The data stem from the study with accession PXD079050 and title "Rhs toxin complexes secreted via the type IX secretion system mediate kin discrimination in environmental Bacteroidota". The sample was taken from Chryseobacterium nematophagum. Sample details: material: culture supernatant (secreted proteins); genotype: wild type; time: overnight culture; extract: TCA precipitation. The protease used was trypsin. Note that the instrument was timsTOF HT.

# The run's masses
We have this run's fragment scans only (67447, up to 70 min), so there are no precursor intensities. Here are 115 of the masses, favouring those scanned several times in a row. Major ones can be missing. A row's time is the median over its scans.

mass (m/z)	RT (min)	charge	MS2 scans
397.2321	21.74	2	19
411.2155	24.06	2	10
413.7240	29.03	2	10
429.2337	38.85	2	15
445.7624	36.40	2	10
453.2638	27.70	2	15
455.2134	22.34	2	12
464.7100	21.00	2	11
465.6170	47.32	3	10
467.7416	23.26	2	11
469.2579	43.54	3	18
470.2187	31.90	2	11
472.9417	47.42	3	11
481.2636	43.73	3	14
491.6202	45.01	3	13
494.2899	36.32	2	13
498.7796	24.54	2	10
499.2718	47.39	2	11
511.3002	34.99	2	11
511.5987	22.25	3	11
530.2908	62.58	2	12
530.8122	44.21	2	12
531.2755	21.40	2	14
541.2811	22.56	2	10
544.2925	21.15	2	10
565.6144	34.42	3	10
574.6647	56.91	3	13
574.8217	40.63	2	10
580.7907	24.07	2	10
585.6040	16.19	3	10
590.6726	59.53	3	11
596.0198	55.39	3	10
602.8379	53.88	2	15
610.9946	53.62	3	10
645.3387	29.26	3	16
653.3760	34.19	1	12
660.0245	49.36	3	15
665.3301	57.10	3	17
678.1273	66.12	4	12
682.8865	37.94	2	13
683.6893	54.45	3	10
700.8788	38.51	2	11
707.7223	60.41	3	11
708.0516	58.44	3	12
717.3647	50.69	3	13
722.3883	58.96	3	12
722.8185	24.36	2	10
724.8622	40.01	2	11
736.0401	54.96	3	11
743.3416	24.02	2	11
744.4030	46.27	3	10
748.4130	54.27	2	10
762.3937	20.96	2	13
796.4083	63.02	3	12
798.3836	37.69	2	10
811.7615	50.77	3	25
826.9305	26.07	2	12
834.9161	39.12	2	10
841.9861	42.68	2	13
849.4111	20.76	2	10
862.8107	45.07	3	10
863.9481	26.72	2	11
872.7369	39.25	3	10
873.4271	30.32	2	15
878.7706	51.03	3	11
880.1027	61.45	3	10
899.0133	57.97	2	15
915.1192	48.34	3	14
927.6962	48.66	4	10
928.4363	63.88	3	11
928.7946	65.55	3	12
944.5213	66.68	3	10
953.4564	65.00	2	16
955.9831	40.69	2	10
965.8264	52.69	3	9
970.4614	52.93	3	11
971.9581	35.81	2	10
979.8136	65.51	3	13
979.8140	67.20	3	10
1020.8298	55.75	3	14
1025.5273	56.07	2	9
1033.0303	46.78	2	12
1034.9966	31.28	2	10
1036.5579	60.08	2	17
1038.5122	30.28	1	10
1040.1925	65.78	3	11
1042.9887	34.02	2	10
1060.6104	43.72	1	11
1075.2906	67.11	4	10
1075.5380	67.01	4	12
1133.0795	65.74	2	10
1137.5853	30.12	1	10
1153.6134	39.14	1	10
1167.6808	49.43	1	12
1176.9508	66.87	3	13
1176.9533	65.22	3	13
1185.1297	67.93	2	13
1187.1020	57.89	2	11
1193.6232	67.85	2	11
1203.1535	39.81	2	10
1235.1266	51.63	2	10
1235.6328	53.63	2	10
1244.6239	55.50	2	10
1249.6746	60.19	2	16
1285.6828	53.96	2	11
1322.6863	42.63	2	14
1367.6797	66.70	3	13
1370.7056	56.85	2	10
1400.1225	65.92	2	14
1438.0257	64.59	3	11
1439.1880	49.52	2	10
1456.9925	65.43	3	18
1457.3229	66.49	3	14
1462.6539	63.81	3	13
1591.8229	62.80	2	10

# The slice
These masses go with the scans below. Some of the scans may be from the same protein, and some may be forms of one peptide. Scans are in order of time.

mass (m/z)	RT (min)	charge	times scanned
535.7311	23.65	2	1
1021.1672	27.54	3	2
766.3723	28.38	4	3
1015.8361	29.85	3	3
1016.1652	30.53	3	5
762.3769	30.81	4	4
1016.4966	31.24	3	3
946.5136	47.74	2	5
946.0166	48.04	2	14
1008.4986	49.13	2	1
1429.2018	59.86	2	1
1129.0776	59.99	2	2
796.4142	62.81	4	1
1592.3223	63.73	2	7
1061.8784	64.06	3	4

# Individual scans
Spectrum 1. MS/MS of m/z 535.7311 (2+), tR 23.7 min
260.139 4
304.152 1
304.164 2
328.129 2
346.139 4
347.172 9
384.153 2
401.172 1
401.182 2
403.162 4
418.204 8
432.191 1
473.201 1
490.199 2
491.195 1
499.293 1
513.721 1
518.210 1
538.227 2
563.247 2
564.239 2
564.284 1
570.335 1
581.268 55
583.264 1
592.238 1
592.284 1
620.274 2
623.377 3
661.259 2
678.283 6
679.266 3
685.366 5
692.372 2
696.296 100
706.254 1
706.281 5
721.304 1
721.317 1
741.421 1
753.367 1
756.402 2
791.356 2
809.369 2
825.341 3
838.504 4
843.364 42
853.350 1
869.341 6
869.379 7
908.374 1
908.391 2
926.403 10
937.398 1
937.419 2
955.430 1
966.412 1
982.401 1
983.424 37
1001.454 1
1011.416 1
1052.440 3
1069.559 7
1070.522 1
Peak annotations:
y2: 304.164
y3: 418.204
y4: 581.268
y5: 696.296
y6: 843.364
y7: 926.403
y8: 983.424
b5: 490.199
y3-NH3: 401.182
y4-NH3: 564.239
y5-H2O: 678.283
y5-NH3: 679.266
y7-H2O: 908.391
int. T[Dehydrated]FD-H2O: 328.129
int. T[Dehydrated]FD: 346.139
int. GT[Dehydrated]FD: 403.162
Plausible peptides:
#1 SGT[Dehydrated]FDYNER - probable, 90%
Source protein: T9SS C-terminal target domain-containing protein (D1632_17425, A0A3M7L956)

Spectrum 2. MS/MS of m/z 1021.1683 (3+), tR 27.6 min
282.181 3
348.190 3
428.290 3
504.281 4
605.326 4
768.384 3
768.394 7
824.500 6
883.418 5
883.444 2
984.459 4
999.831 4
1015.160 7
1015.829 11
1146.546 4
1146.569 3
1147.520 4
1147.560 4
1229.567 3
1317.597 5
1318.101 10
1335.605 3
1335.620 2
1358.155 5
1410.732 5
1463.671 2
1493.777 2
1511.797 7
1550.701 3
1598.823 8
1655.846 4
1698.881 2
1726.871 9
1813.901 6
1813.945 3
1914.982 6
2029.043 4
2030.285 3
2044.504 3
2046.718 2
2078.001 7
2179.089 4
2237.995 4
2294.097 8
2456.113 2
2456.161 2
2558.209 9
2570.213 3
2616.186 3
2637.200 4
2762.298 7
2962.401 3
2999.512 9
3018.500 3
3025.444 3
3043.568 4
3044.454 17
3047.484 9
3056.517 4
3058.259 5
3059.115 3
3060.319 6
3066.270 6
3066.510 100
Peak annotations:
y3: 348.190
y5: 504.281
y6: 605.326
y7: 768.384
y8: 883.418
y9: 984.459
y10: 1147.520
y12: 1335.605
y14: 1463.671
y15: 1550.701
y21: 2237.995
y25++: 1317.597
y26: 2762.298
y28: 2962.401
b4: 428.290
b8: 824.500
b13: 1410.732
b14: 1511.797
b15: 1598.823
b16: 1655.846
b17: 1726.871
b18: 1813.901
b19: 1914.982
b20: 2078.001
b21: 2179.089
b22: 2294.097
b22++: 1147.560
b24: 2558.209
y25-CH4SO: 2570.213
y25-H2O: 2616.186
b3-H2O: 282.181
b14-H2O: 1493.777
a17: 1698.881
prec-CH4SO+++: 999.831
prec-H2O+++: 1015.160
y25++ M+1: 1318.101
Plausible peptides:
#1 VTVKPNGKPVM[Oxidation]ENTSGASTYTDYTGVNSK - confident, 99%
Source protein: T9SS C-terminal target domain-containing protein (D1632_17425, A0A3M7L956)

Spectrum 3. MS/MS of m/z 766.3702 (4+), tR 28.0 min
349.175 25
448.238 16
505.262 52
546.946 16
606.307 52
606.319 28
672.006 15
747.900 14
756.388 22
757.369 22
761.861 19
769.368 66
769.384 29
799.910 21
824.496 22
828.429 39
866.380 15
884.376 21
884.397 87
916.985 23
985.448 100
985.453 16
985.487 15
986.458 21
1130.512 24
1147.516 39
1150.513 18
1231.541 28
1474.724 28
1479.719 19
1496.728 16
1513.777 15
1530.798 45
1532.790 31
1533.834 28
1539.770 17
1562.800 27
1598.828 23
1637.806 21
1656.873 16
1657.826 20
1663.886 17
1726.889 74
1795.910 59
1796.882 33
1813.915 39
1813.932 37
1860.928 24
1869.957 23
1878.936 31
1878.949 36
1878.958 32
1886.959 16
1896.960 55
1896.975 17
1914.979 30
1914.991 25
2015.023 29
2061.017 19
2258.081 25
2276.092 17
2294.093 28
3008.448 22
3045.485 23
Compared with scan 2, the neutral mass is about 0.97 Da heavier. The peaks in common include scan 2's b8, b15, b17, b18, b19 and b22. Moved by the same mass: that scan's y5 to 505.262, y6 to 606.307, y7 to 769.368, y8 to 884.397, y9 to 985.448.
Peak annotations:
y3: 349.175
y4: 448.238
y5: 505.262
y6: 606.307
y7: 769.368
y8: 884.397
y9: 985.448
b8: 824.496
b14++: 756.388
b15: 1598.828
b15++: 799.910
b16++: 828.429
b17: 1726.889
b18: 1813.915
b19: 1914.979
b22: 2294.093
y8-H2O: 866.380
y10-H2O: 1130.512
y11-H2O: 1231.541
b16-H2O: 1637.806
b18-H2O: 1795.910
b18-NH3: 1796.882
b19-H2O: 1896.960
b20-NH3: 2061.017
b22-H2O: 2276.092
a19: 1886.959
prec-H2O++++: 761.861
y9 M+1: 986.458
Plausible peptides:
#1 VTVKPNGKPVM[Oxidation]ENTSGASTYTDYTGVN[Deamidated]SK - probable, 95%
Source protein: T9SS C-terminal target domain-containing protein (D1632_17425, A0A3M7L956)

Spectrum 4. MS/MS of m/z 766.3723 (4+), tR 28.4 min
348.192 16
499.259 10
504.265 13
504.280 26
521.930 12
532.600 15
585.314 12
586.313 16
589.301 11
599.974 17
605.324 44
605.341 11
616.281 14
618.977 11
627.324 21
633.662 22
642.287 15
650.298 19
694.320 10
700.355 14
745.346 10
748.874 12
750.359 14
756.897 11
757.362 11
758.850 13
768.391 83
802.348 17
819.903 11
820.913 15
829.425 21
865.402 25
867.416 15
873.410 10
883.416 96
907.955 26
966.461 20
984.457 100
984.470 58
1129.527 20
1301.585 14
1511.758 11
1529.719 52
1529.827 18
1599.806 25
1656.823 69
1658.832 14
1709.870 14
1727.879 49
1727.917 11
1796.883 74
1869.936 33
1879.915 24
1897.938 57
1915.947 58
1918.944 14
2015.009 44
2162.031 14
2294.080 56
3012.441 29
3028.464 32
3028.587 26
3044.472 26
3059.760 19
Relative to scan 2, the neutral mass is about 0.98 Da heavier. Shared peaks include scan 2's y3, y5, y6, y7, y8 and y9. Moved by the same mass: that scan's b15 to 1599.806, b16 to 1656.823, b17 to 1727.879, b19 to 1915.947.
Peak annotations:
y3: 348.192
y5: 504.280
y6: 605.324
y7: 768.391
y8: 883.416
y9: 984.457
b14++: 756.897
b15: 1599.806
b16: 1656.823
b17: 1727.879
b18++: 907.955
b19: 1915.947
y8-H2O: 865.402
y9-H2O: 966.461
y10-H2O: 1129.527
y11-NH3++: 616.281
b16-H2O++: 819.903
b17-H2O: 1709.870
b18-H2O: 1796.883
b19-H2O: 1897.938
b20-CH4SO: 2015.009
b21-H2O: 2162.031
Plausible peptides:
#1 VTVKPN[Deamidated]GKPVM[Oxidation]ENTSGASTYTDYTGVNSK - likely, 65%
#2 VTVKPNGKPVM[Oxidation]EN[Deamidated]TSGASTYTDYTGVNSK - unlikely, 15%
The doubt is over which residue is modified.
Source protein: T9SS C-terminal target domain-containing protein (D1632_17425, A0A3M7L956), if the peptide is right

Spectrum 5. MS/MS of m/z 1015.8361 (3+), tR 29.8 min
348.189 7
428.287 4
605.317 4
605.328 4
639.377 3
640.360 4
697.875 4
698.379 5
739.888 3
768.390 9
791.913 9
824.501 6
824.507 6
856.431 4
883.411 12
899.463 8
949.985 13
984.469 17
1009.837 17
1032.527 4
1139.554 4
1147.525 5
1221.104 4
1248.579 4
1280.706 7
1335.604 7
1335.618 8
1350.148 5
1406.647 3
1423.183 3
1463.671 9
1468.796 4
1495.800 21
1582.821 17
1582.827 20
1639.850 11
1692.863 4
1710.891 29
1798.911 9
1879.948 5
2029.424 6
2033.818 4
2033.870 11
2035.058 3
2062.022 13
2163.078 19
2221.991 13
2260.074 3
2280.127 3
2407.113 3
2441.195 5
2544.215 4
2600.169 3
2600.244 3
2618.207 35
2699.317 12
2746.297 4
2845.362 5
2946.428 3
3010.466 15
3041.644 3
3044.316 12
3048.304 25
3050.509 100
Compared with scan 2, the neutral mass is about 16.00 Da lighter. Recurring here: scan 2's y3, y6, y7, y8, y9, y10, y12 and y14. Shifted by that mass: that scan's b14 to 1495.800, b15 to 1582.827, b16 to 1639.850, b17 to 1710.891, b20 to 2062.022.
Peak annotations:
y3: 348.189
y6: 605.328
y7: 768.390
y8: 883.411
y9: 984.469
y10: 1147.525
y11: 1248.579
y12: 1335.604
y13: 1406.647
y14: 1463.671
y21: 2221.991
y23: 2407.113
y25: 2618.207
y26: 2746.297
y27: 2845.362
y27++: 1423.183
y28: 2946.428
b4: 428.287
b6: 639.377
b8: 824.501
b12: 1280.706
b13++: 697.875
b14: 1495.800
b15: 1582.827
b15++: 791.913
b16: 1639.850
b17: 1710.891
b18++: 899.463
b19++: 949.985
b20: 2062.022
b21: 2163.078
b22++: 1139.554
b23: 2441.195
b23++: 1221.104
y25-H2O: 2600.169
b14-NH3++: 739.888
b17-H2O: 1692.863
b22-H2O: 2260.074
prec-H2O+++: 1009.837
b13++ M+1: 698.379
Plausible peptides:
#1 VTVKPNGKPVMENTSGASTYTDYTGVNSK - confident, 99%
Source protein: T9SS C-terminal target domain-containing protein (D1632_17425, A0A3M7L956)

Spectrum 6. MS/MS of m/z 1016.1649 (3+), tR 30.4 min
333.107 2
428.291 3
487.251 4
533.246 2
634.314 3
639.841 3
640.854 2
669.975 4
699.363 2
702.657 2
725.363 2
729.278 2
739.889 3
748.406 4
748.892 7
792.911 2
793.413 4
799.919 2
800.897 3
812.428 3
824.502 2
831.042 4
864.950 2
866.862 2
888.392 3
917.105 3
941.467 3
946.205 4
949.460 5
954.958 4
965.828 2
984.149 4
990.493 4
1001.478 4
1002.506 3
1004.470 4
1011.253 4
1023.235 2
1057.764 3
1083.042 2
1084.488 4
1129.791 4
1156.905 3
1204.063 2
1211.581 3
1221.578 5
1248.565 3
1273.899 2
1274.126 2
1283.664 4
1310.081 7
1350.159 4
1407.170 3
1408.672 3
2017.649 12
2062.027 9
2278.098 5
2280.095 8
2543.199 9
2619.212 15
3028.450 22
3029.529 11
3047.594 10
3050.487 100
Peak annotations:
y11: 1248.565
y25: 2619.212
y25++: 1310.081
y27+++: 949.460
b4: 428.291
b8: 824.502
b12++: 640.854
b14++: 748.892
b23++: 1221.578
b24: 2543.199
b26++: 1350.159
b27++: 1407.170
y5-NH3: 487.251
b14-H2O++: 739.889
b19-H2O++: 941.467
Plausible peptides:
#1 VTVKPNGKPVMEN[Deamidated]TSGASTYTDYTGVNSK - possible, 45%
#2 VTVKPN[Deamidated]GKPVMENTSGASTYTDYTGVNSK - unlikely, 15%
The doubt is over which residue is modified.
Source protein: T9SS C-terminal target domain-containing protein (D1632_17425, A0A3M7L956), if the peptide is right

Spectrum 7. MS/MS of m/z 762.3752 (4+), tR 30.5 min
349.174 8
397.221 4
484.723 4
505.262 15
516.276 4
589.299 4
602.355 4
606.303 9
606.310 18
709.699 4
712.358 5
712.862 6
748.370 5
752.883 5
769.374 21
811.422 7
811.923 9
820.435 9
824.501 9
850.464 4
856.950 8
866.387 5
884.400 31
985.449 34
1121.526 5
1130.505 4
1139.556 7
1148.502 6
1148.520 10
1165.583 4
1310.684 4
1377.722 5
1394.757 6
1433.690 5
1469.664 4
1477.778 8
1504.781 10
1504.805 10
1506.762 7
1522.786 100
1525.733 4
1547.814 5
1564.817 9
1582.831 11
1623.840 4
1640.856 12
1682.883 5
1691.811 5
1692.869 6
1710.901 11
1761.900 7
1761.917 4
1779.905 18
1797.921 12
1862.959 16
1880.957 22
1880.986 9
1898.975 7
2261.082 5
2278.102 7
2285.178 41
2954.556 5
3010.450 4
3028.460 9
Compared with scan 5, the neutral mass is about 0.99 Da heavier. Shared peaks include scan 5's b8, b15, b17 and b22++. Moved by the same mass: that scan's y3 to 349.174, y6 to 606.310, y7 to 769.374, y8 to 884.400, y9 to 985.449.
Peak annotations:
y3: 349.174
y5: 505.262
y6: 606.310
y7: 769.374
y8: 884.400
y9: 985.449
y10: 1148.502
b8: 824.501
b13: 1394.757
b15: 1582.831
b16++: 820.435
b17: 1710.901
b18: 1797.921
b19: 1898.975
b22: 2278.102
b22++: 1139.556
y8-H2O: 866.387
y10-H2O: 1130.505
b13-NH3: 1377.722
b14-H2O: 1477.778
b15-H2O: 1564.817
b16-H2O++: 811.422
b16-NH3++: 811.923
b17-H2O: 1692.869
b18-H2O: 1779.905
b19-H2O: 1880.957
b22-NH3: 2261.082
a17: 1682.883
int. KPNG: 397.221
Plausible peptides:
#1 VTVKPNGKPVMENTSGASTYTDYTGVN[Deamidated]SK - probable, 85%
Source protein: T9SS C-terminal target domain-containing protein (D1632_17425, A0A3M7L956)

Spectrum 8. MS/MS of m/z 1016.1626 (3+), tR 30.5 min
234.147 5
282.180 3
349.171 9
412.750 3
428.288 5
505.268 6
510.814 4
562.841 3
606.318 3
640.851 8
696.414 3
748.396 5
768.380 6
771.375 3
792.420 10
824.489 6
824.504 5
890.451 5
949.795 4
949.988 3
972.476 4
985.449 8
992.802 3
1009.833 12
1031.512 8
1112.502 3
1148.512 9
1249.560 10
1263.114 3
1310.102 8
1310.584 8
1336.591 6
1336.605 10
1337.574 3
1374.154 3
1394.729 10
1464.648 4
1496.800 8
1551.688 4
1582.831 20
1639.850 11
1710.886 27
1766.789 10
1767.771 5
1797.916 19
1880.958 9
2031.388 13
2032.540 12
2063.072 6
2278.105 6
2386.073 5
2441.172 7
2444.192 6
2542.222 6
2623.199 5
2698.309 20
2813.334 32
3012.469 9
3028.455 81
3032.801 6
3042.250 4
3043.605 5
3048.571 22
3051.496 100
The same neutral mass as scan 7, at another charge and at about the same time. Recurring here: that scan's b17, b18, b22, y3, y5, y6, y9 and y10.
Peak annotations:
y2: 234.147
y3: 349.171
y5: 505.268
y6: 606.318
y9: 985.449
y10: 1148.512
y11: 1249.560
y12: 1336.591
y14: 1464.648
y15: 1551.688
y17: 1766.789
y25++: 1310.102
y26++: 1374.154
b4: 428.288
b7: 696.414
b8: 824.504
b8++: 412.750
b10++: 510.814
b12++: 640.851
b14++: 748.396
b15: 1582.831
b16: 1639.850
b17: 1710.886
b18: 1797.916
b19++: 949.988
b20++: 1031.512
b22: 2278.105
b23: 2441.172
b24: 2542.222
b26: 2698.309
b27: 2813.334
b3-H2O: 282.180
b18-H2O++: 890.451
b19-H2O: 1880.958
b24-NH3++: 1263.114
Plausible peptides:
#1 VTVKPNGKPVMENTSGASTYTDYTGVN[Deamidated]SK - confident, 98%
Source protein: T9SS C-terminal target domain-containing protein (D1632_17425, A0A3M7L956)

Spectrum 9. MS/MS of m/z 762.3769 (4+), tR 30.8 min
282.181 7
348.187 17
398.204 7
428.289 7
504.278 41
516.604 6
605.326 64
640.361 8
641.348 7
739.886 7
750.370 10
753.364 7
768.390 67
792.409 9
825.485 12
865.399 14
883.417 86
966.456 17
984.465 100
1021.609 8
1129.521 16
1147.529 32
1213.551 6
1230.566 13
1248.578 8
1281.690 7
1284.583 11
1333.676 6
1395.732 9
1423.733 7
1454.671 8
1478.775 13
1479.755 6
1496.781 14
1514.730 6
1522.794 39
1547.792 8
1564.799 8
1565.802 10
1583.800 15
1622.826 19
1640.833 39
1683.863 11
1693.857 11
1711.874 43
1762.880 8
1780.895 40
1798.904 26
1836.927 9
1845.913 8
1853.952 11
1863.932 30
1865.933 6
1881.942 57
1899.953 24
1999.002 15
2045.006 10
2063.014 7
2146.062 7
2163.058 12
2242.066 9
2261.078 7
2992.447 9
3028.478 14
Against scan 5, the neutral mass is about 0.99 Da heavier. The peaks in common include scan 5's b4, y3, y6, y7, y8, y9, y10 and y11. Shifted by that mass: scan 5's b6 to 640.361, b8 to 825.485, b12 to 1281.690, b14 to 1496.781, b15 to 1583.800.
Peak annotations:
y3: 348.187
y5: 504.278
y6: 605.326
y7: 768.390
y8: 883.417
y9: 984.465
y10: 1147.529
y11: 1248.578
b4: 428.289
b6: 640.361
b8: 825.485
b10: 1021.609
b12: 1281.690
b12++: 641.348
b13: 1395.732
b14: 1496.781
b15: 1583.800
b15++: 792.409
b16: 1640.833
b17: 1711.874
b18: 1798.904
b19: 1899.953
b20: 2063.014
y8-H2O: 865.399
y9-H2O: 966.456
y10-H2O: 1129.521
y11-H2O: 1230.566
b3-H2O: 282.181
b14-H2O: 1478.775
b14-NH3: 1479.755
b14-H2O++: 739.886
b15-H2O: 1565.802
b16-H2O: 1622.826
b17-H2O: 1693.857
b18-H2O: 1780.895
b19-H2O: 1881.942
b20-H2O: 2045.006
b21-H2O: 2146.062
b22-H2O: 2261.078
int. KPN[Deamidated]G: 398.204
Plausible peptides:
#1 VTVKPN[Deamidated]GKPVMENTSGASTYTDYTGVNSK - probable, 95%
Source protein: T9SS C-terminal target domain-containing protein (D1632_17425, A0A3M7L956)

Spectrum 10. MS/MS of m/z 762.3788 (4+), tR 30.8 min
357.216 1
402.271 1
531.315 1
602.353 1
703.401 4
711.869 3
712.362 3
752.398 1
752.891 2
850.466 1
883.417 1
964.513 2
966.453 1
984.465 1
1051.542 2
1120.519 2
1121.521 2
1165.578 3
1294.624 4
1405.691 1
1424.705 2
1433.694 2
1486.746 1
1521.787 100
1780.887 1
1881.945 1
Peak annotations:
y8: 883.417
y9: 984.465
y9-H2O: 966.453
b18-H2O: 1780.887
b19-H2O: 1881.945
Plausible peptides:
#1 VTVKPN[Deamidated]GKPVMENTSGASTYTDYTGVNSK - unlikely, 25%
#2 VTVKPNGKPVMENTSGASTYTDYTGVNSK picked at isotope +1 - unlikely, 20%
#3 VTVKPNGKPVMEN[Deamidated]TSGASTYTDYTGVNSK - unlikely, 5%
Source protein: T9SS C-terminal target domain-containing protein (D1632_17425, A0A3M7L956), if the peptide is right

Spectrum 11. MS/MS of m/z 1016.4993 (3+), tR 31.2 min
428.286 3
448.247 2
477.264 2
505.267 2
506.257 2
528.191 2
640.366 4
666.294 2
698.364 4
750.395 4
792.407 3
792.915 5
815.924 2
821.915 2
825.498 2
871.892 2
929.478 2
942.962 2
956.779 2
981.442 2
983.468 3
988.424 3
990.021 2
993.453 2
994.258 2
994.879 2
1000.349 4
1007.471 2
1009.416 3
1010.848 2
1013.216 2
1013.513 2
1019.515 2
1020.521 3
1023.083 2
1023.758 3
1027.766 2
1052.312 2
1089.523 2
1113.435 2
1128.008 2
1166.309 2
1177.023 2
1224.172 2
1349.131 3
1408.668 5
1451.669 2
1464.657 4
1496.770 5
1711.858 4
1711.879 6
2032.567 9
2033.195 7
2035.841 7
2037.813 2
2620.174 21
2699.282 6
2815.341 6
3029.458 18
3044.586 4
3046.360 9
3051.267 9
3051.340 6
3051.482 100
Against scan 9, this peptide measures about 1.00 Da heavier. Shared peaks include that scan's b4, b6, b8, b14, b15++ and b17. Shifted by that mass: scan 9's y5 to 505.267.
Peak annotations:
y4: 448.247
y5: 505.267
y14: 1464.657
y25: 2620.174
y28+++: 983.468
b4: 428.286
b6: 640.366
b8: 825.498
b13++: 698.364
b14: 1496.770
b15++: 792.407
b17: 1711.879
b26: 2699.282
b15++ M+1: 792.915
Plausible peptides:
#1 VTVKPN[Deamidated]GKPVMENTSGASTYTDYTGVN[Deamidated]SK - probable, 85%
Source protein: T9SS C-terminal target domain-containing protein (D1632_17425, A0A3M7L956)

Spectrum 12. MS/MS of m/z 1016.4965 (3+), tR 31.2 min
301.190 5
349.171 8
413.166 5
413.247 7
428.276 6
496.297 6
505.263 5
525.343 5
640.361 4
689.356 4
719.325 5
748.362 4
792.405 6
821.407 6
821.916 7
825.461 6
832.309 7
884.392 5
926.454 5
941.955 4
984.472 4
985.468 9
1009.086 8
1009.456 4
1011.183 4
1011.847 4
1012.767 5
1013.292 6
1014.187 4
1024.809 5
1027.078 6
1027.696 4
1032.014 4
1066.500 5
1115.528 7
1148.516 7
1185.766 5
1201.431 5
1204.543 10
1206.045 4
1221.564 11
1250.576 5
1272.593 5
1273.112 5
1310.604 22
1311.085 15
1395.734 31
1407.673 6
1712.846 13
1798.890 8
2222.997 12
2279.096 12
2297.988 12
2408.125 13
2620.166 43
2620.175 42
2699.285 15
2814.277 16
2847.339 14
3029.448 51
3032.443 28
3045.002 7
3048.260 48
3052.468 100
Same precursor as scan 11 and at about the same time. Shared peaks include scan 11's b6, b15++, b26, y5 and y25.
Peak annotations:
y3: 349.171
y5: 505.263
y8: 884.392
y10: 1148.516
y21: 2222.997
y23: 2408.125
y23++: 1204.543
y25: 2620.175
y25++: 1310.604
y27: 2847.339
b5: 525.343
b6: 640.361
b8++: 413.247
b13: 1395.734
b15++: 792.405
b18: 1798.890
b20++: 1032.014
b22: 2279.096
b23++: 1221.564
b26: 2699.285
b27: 2814.277
b27++: 1407.673
b13-H2O++: 689.356
b19-NH3++: 941.955
Plausible peptides:
#1 VTVKPN[Deamidated]GKPVMENTSGASTYTDYTGVN[Deamidated]SK - confident, 98%
Source protein: T9SS C-terminal target domain-containing protein (D1632_17425, A0A3M7L956)

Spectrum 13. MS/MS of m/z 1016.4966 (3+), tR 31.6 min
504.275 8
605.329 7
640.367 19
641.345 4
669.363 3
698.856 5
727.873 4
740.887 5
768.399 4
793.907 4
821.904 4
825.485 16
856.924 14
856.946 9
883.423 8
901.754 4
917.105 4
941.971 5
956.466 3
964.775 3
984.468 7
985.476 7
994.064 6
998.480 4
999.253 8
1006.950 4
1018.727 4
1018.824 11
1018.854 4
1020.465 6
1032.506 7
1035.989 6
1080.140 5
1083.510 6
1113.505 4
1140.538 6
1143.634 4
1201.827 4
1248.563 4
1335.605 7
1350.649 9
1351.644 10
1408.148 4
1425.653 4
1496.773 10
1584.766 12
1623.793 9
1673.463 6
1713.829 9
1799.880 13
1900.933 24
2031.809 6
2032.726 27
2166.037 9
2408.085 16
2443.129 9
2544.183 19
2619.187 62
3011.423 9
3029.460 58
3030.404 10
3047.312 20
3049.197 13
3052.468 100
Relative to scan 9, this peptide measures about 0.99 Da heavier. Recurring here: that scan's b8, b12++, y5, y6, y7, y8, y9 and y11. Moved by the same mass: scan 9's b15 to 1584.766, b18 to 1799.880, b19 to 1900.933.
Peak annotations:
y5: 504.275
y6: 605.329
y7: 768.399
y8: 883.423
y9: 984.468
y11: 1248.563
y12: 1335.605
y23: 2408.085
b6: 640.367
b8: 825.485
b12++: 641.345
b13++: 698.856
b15: 1584.766
b17++: 856.924
b18: 1799.880
b19: 1900.933
b20++: 1032.506
b22++: 1140.538
b23: 2443.129
b24: 2544.183
b26++: 1350.649
b16-H2O: 1623.793
b19-H2O++: 941.971
y9 M+1: 985.476
Plausible peptides:
#1 VTVKPN[Deamidated]GKPVMEN[Deamidated]TSGASTYTDYTGVNSK - likely, 80%
Source protein: T9SS C-terminal target domain-containing protein (D1632_17425, A0A3M7L956), if the peptide is right

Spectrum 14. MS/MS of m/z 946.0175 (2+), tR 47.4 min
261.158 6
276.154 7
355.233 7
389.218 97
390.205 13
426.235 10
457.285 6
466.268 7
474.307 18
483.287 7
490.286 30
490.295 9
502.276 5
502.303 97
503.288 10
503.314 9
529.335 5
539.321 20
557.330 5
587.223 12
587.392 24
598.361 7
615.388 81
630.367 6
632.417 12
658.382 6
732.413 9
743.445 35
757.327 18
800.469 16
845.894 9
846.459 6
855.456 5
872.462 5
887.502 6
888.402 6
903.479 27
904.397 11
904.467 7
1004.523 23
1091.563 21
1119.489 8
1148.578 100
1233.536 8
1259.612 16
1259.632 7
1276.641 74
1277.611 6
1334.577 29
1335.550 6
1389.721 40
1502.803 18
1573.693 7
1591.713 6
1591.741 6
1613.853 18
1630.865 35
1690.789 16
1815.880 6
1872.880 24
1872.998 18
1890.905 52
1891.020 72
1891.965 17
Peak annotations:
y2: 276.154
y4: 490.286
y6: 732.413
y7: 846.459
y8: 903.479
y9: 1004.523
y10: 1091.563
y11: 1148.578
y12: 1276.641
y13: 1389.721
y15: 1630.865
b2: 261.158
b3: 389.218
b4: 502.303
b5: 615.388
b6: 743.445
b7: 800.469
b8: 887.502
b14: 1502.803
y12-NH3: 1259.612
y15-NH3: 1613.853
b5-NH3: 598.361
a4: 474.307
a5: 587.392
prec: 1891.020
int. IQL: 355.233
Plausible peptides:
#1 FIQLIQGSTGNEITIEK - confident, 99%
Source protein: T9SS C-terminal target domain-containing protein (D1632_17425, A0A3M7L956)

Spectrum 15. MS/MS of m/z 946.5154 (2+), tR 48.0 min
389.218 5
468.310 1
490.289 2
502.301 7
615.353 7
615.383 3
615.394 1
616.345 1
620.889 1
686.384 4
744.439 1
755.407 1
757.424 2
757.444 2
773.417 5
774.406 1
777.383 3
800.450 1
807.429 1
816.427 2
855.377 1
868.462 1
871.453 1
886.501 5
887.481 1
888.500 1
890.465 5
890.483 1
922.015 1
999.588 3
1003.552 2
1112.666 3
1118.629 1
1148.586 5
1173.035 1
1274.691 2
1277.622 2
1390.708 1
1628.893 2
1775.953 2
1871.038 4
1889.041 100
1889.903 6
Relative to scan 14, the neutral mass is about 1.00 Da heavier. The peaks in common include that scan's b3, b4, b5, y4 and y11. Shifted by that mass: that scan's b6 to 744.439, y12 to 1277.622, y13 to 1390.708.
Peak annotations:
y4: 490.289
y11: 1148.586
y12: 1277.622
y13: 1390.708
y15++: 816.427
b3: 389.218
b4: 502.301
b5: 615.383
b6: 744.439
y15-H2O++: 807.429
b8-NH3: 871.453
Plausible peptides:
#1 FIQLIQ[Deamidated]GSTGNEITIEK - probable, 90%
Source protein: T9SS C-terminal target domain-containing protein (D1632_17425, A0A3M7L956)

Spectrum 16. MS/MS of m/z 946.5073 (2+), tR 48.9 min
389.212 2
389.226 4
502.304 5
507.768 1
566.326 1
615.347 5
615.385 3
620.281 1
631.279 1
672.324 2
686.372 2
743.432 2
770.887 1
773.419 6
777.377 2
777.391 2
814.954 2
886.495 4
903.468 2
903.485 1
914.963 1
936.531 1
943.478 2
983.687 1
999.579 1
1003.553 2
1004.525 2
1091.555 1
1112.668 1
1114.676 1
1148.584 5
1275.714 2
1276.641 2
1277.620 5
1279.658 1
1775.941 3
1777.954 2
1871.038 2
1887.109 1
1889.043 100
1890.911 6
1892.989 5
Same precursor as scan 15. Recurring here: scan 15's b3, b4, b5, y11 and y12.
Peak annotations:
y8: 903.485
y9: 1004.525
y10: 1091.555
y11: 1148.584
y12: 1277.620
b3: 389.212
b4: 502.304
b5: 615.385
Plausible peptides:
#1 FIQLIQ[Deamidated]GSTGNEITIEK - possible, 55%
#2 FIQLIQGSTGNEITIEK picked at isotope +1 - unlikely, 35%
The 1 Da shift has two readings: isotope or deamidation.
Source protein: T9SS C-terminal target domain-containing protein (D1632_17425, A0A3M7L956)

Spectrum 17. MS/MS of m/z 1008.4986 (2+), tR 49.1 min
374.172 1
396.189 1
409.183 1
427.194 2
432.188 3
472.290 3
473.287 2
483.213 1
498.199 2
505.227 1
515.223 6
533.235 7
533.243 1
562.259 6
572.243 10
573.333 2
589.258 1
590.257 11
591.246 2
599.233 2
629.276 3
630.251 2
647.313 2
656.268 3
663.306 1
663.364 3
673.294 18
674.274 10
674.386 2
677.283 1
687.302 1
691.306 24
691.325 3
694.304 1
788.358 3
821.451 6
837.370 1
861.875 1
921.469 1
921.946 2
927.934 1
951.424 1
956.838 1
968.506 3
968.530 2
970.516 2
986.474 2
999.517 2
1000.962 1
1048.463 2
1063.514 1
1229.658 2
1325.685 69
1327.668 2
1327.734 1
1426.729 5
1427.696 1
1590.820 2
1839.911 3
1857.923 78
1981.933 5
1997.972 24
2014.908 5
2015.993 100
Peak annotations:
y4: 472.290
y5: 573.333
y6: 674.386
y7: 821.451
y8: 968.530
y11: 1325.685
y12: 1426.729
y16: 1857.923
b5: 427.194
b6: 590.257
b7: 691.306
b8: 788.358
b10: 1048.463
y16-H2O: 1839.911
b5-H2O: 409.183
b6-H2O: 572.243
b7-H2O: 673.294
b7-NH3: 674.274
a6: 562.259
a7: 663.306
prec: 2015.993
int. FFT: 396.189
int. PGNY: 432.188
int. PGNYT: 533.235
Plausible peptides:
#1 GTPGNYTPPYFFTTPTVR - confident, 99%
Source protein: T9SS C-terminal target domain-containing protein (D1632_17425, A0A3M7L956)

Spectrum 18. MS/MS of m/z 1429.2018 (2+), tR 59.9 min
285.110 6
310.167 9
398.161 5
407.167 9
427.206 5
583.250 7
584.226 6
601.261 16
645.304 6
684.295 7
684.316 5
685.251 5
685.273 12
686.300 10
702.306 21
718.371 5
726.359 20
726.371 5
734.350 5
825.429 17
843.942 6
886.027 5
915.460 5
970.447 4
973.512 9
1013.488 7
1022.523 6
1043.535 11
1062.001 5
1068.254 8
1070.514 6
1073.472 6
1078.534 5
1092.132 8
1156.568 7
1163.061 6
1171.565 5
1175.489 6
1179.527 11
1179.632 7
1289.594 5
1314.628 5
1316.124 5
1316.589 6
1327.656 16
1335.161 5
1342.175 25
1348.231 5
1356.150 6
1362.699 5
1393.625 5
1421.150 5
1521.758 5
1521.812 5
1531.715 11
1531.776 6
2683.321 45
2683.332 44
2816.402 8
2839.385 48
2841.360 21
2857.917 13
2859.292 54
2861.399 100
Peak annotations:
y6: 726.371
y7: 825.429
y9: 1043.535
y20++: 1078.534
y25: 2683.321
y25++: 1342.175
b6: 601.261
b7: 702.306
b10: 1013.488
b11: 1070.514
b12: 1171.565
b15: 1531.715
y14-H2O: 1521.758
b6-H2O: 583.250
b6-NH3: 584.226
b7-H2O: 684.295
b7-NH3: 685.273
Plausible peptides:
#1 SSPNTNTPITGTFNVPADAFVSLTDYK - probable, 90%
Source protein: T9SS C-terminal target domain-containing protein (D1632_17425, A0A3M7L956)

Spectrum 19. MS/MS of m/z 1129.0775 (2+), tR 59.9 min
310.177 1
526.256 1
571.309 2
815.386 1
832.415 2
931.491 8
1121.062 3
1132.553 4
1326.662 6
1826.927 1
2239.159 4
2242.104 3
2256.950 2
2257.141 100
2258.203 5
Peak annotations:
y2: 310.177
y4: 526.256
y12: 1326.662
b6: 571.309
b8: 832.415
b9: 931.491
prec: 2257.141
Plausible peptides:
#1 TPITGTFNVPADAFVSLTDYK - probable, 90%
Source protein: T9SS C-terminal target domain-containing protein (D1632_17425, A0A3M7L956)

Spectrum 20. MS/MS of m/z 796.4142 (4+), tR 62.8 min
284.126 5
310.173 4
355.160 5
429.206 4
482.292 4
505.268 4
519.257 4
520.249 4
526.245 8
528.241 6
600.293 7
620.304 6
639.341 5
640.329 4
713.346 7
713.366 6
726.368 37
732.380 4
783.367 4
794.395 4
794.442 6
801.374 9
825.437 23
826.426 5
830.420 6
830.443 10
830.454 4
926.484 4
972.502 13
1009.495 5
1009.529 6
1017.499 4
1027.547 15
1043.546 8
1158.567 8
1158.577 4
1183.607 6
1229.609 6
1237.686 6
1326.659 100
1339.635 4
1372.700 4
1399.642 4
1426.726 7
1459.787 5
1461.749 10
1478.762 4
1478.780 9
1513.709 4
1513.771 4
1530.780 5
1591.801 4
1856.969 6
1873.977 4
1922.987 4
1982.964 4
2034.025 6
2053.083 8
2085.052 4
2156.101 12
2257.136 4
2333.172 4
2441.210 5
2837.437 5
Against scan 18, the neutral mass is about 325.24 Da heavier. Recurring here: scan 18's y6, y7 and y9. Moved by the same mass: that scan's b6 to 926.484 (b9 here), b7 to 1027.547 (b10 here), b15 to 1856.969 (b18 here).
Peak annotations:
y2: 310.173
y4: 526.245
y5: 639.341
y6: 726.368
y7: 825.437
y8: 972.502
y9: 1043.546
y10: 1158.567
y11: 1229.609
y12: 1326.659
y13++: 713.366
y20: 2156.101
y21: 2257.136
b9: 926.484
b10: 1027.547
b12: 1237.686
b18: 1856.969
b5-H2O: 482.292
b8-H2O: 794.442
b10-H2O: 1009.529
b15-H2O: 1478.780
int. PAD: 284.126
int. PADA: 355.160
int. PNTNT: 528.241
Plausible peptides:
#1 ILVSSPNTNTPITGTFNVPADAFVSLTDYK - probable, 90%
Source protein: T9SS C-terminal target domain-containing protein (D1632_17425, A0A3M7L956)

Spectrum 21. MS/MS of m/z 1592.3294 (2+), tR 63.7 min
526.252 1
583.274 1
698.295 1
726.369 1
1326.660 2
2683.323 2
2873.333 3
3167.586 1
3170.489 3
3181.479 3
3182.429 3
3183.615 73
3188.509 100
Peak annotations:
y4: 526.252
y6: 726.369
y12: 1326.660
y25: 2683.323
Plausible peptides:
#1 ILVSSPNTNTPITGTFNVPADAFVSLTDYK picked at isotope +1 - possible, 60%
Source protein: T9SS C-terminal target domain-containing protein (D1632_17425, A0A3M7L956), if the peptide is right

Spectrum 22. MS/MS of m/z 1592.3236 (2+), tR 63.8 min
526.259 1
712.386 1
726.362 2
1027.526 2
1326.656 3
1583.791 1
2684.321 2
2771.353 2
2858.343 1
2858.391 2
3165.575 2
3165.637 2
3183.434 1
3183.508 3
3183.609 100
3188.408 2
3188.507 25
Peak annotations:
y4: 526.259
y6: 726.362
y12: 1326.656
y25: 2684.321
y26: 2771.353
y27: 2858.391
b7: 712.386
prec-NH3++: 1583.791
prec: 3183.609
Plausible peptides:
#1 ILVSSPN[Deamidated]TNTPITGTFNVPADAFVSLTDYK - possible, 45%
#2 ILVSSPNTNTPITGTFN[Deamidated]VPADAFVSLTDYK - unlikely, 5%
#3 ILVSSPNTN[Deamidated]TPITGTFNVPADAFVSLTDYK - unlikely, 5%
The doubt is over which residue is modified.
Source protein: T9SS C-terminal target domain-containing protein (D1632_17425, A0A3M7L956), if the peptide is right

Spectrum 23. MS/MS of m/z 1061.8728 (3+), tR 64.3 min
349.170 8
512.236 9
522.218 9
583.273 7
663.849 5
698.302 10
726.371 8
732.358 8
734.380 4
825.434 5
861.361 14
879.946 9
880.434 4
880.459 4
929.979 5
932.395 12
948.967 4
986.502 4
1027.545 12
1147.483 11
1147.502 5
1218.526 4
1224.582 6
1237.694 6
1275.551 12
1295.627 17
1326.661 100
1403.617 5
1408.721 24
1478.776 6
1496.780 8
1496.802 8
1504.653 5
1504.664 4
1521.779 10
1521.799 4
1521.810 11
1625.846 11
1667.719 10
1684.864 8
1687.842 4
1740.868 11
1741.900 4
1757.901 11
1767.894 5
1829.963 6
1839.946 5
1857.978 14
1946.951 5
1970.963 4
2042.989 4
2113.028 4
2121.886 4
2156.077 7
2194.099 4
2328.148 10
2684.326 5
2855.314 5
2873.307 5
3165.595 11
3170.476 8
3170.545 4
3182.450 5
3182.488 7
Compared with scan 20, the neutral mass is about 0.97 Da heavier. Shared peaks include scan 20's b10, b12, y6, y7 and y12.
Peak annotations:
y6: 726.371
y7: 825.434
y12: 1326.661
y12++: 663.849
y15: 1687.842
y18: 1946.951
y25: 2684.326
b10: 1027.545
b12: 1237.694
b15: 1496.802
b18: 1857.978
y13-NH3: 1408.721
y19-NH3: 2042.989
b15-H2O: 1478.776
b16-H2O: 1625.846
b17-H2O: 1740.868
b17-NH3: 1741.900
b18-H2O: 1839.946
b22-H2O: 2194.099
Plausible peptides:
#1 ILVSSPNTNTPITGTFN[Deamidated]VPADAFVSLTDYK - possible, 55%
Source protein: T9SS C-terminal target domain-containing protein (D1632_17425, A0A3M7L956), if the peptide is right

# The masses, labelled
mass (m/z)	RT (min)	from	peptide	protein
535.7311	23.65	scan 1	SGT[Dehydrated]FDYNER	T9SS C-terminal target domain-containing protein (A0A3M7L956)
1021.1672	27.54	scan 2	VTVKPNGKPVM[Oxidation]ENTSGASTYTDYTGVNSK	T9SS C-terminal target domain-containing protein (A0A3M7L956)
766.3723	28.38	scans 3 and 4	VTVKPNGKPVM[Oxidation]ENTSGASTYTDYTGVN[Deamidated]SK	T9SS C-terminal target domain-containing protein (A0A3M7L956)
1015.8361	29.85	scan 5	VTVKPNGKPVMENTSGASTYTDYTGVNSK	T9SS C-terminal target domain-containing protein (A0A3M7L956)
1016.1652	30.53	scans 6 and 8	VTVKPNGKPVMENTSGASTYTDYTGVN[Deamidated]SK	T9SS C-terminal target domain-containing protein (A0A3M7L956)
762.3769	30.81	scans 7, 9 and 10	VTVKPN[Deamidated]GKPVMENTSGASTYTDYTGVNSK	T9SS C-terminal target domain-containing protein (A0A3M7L956)
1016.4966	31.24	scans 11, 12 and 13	VTVKPN[Deamidated]GKPVMENTSGASTYTDYTGVN[Deamidated]SK	T9SS C-terminal target domain-containing protein (A0A3M7L956)
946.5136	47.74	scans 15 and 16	FIQLIQ[Deamidated]GSTGNEITIEK	T9SS C-terminal target domain-containing protein (A0A3M7L956)
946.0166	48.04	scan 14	FIQLIQGSTGNEITIEK	T9SS C-terminal target domain-containing protein (A0A3M7L956)
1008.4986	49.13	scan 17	GTPGNYTPPYFFTTPTVR	T9SS C-terminal target domain-containing protein (A0A3M7L956)
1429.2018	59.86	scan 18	SSPNTNTPITGTFNVPADAFVSLTDYK	T9SS C-terminal target domain-containing protein (A0A3M7L956)
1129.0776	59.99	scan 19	TPITGTFNVPADAFVSLTDYK	T9SS C-terminal target domain-containing protein (A0A3M7L956)
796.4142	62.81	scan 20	ILVSSPNTNTPITGTFNVPADAFVSLTDYK	T9SS C-terminal target domain-containing protein (A0A3M7L956)
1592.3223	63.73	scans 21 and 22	ILVSSPNTNTPITGTFNVPADAFVSLTDYK picked at isotope +1 (uncertain)	T9SS C-terminal target domain-containing protein (A0A3M7L956), if the peptide is right
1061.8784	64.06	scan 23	ILVSSPNTNTPITGTFN[Deamidated]VPADAFVSLTDYK (uncertain)	T9SS C-terminal target domain-containing protein (A0A3M7L956), if the peptide is right

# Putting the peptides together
- Scans 1, 2, 3, 5, 7, 8, 9, 11, 12, 14, 15, 16, 17, 18, 19 and 20: 7 peptides of T9SS C-terminal target domain-containing protein (D1632_17425, A0A3M7L956). These scans cover residues 1251-1268, 1285-1330 and 1350-1388 of its 1504 residues. Scans 4, 6, 10, 13, 21, 22 and 23 may belong here too.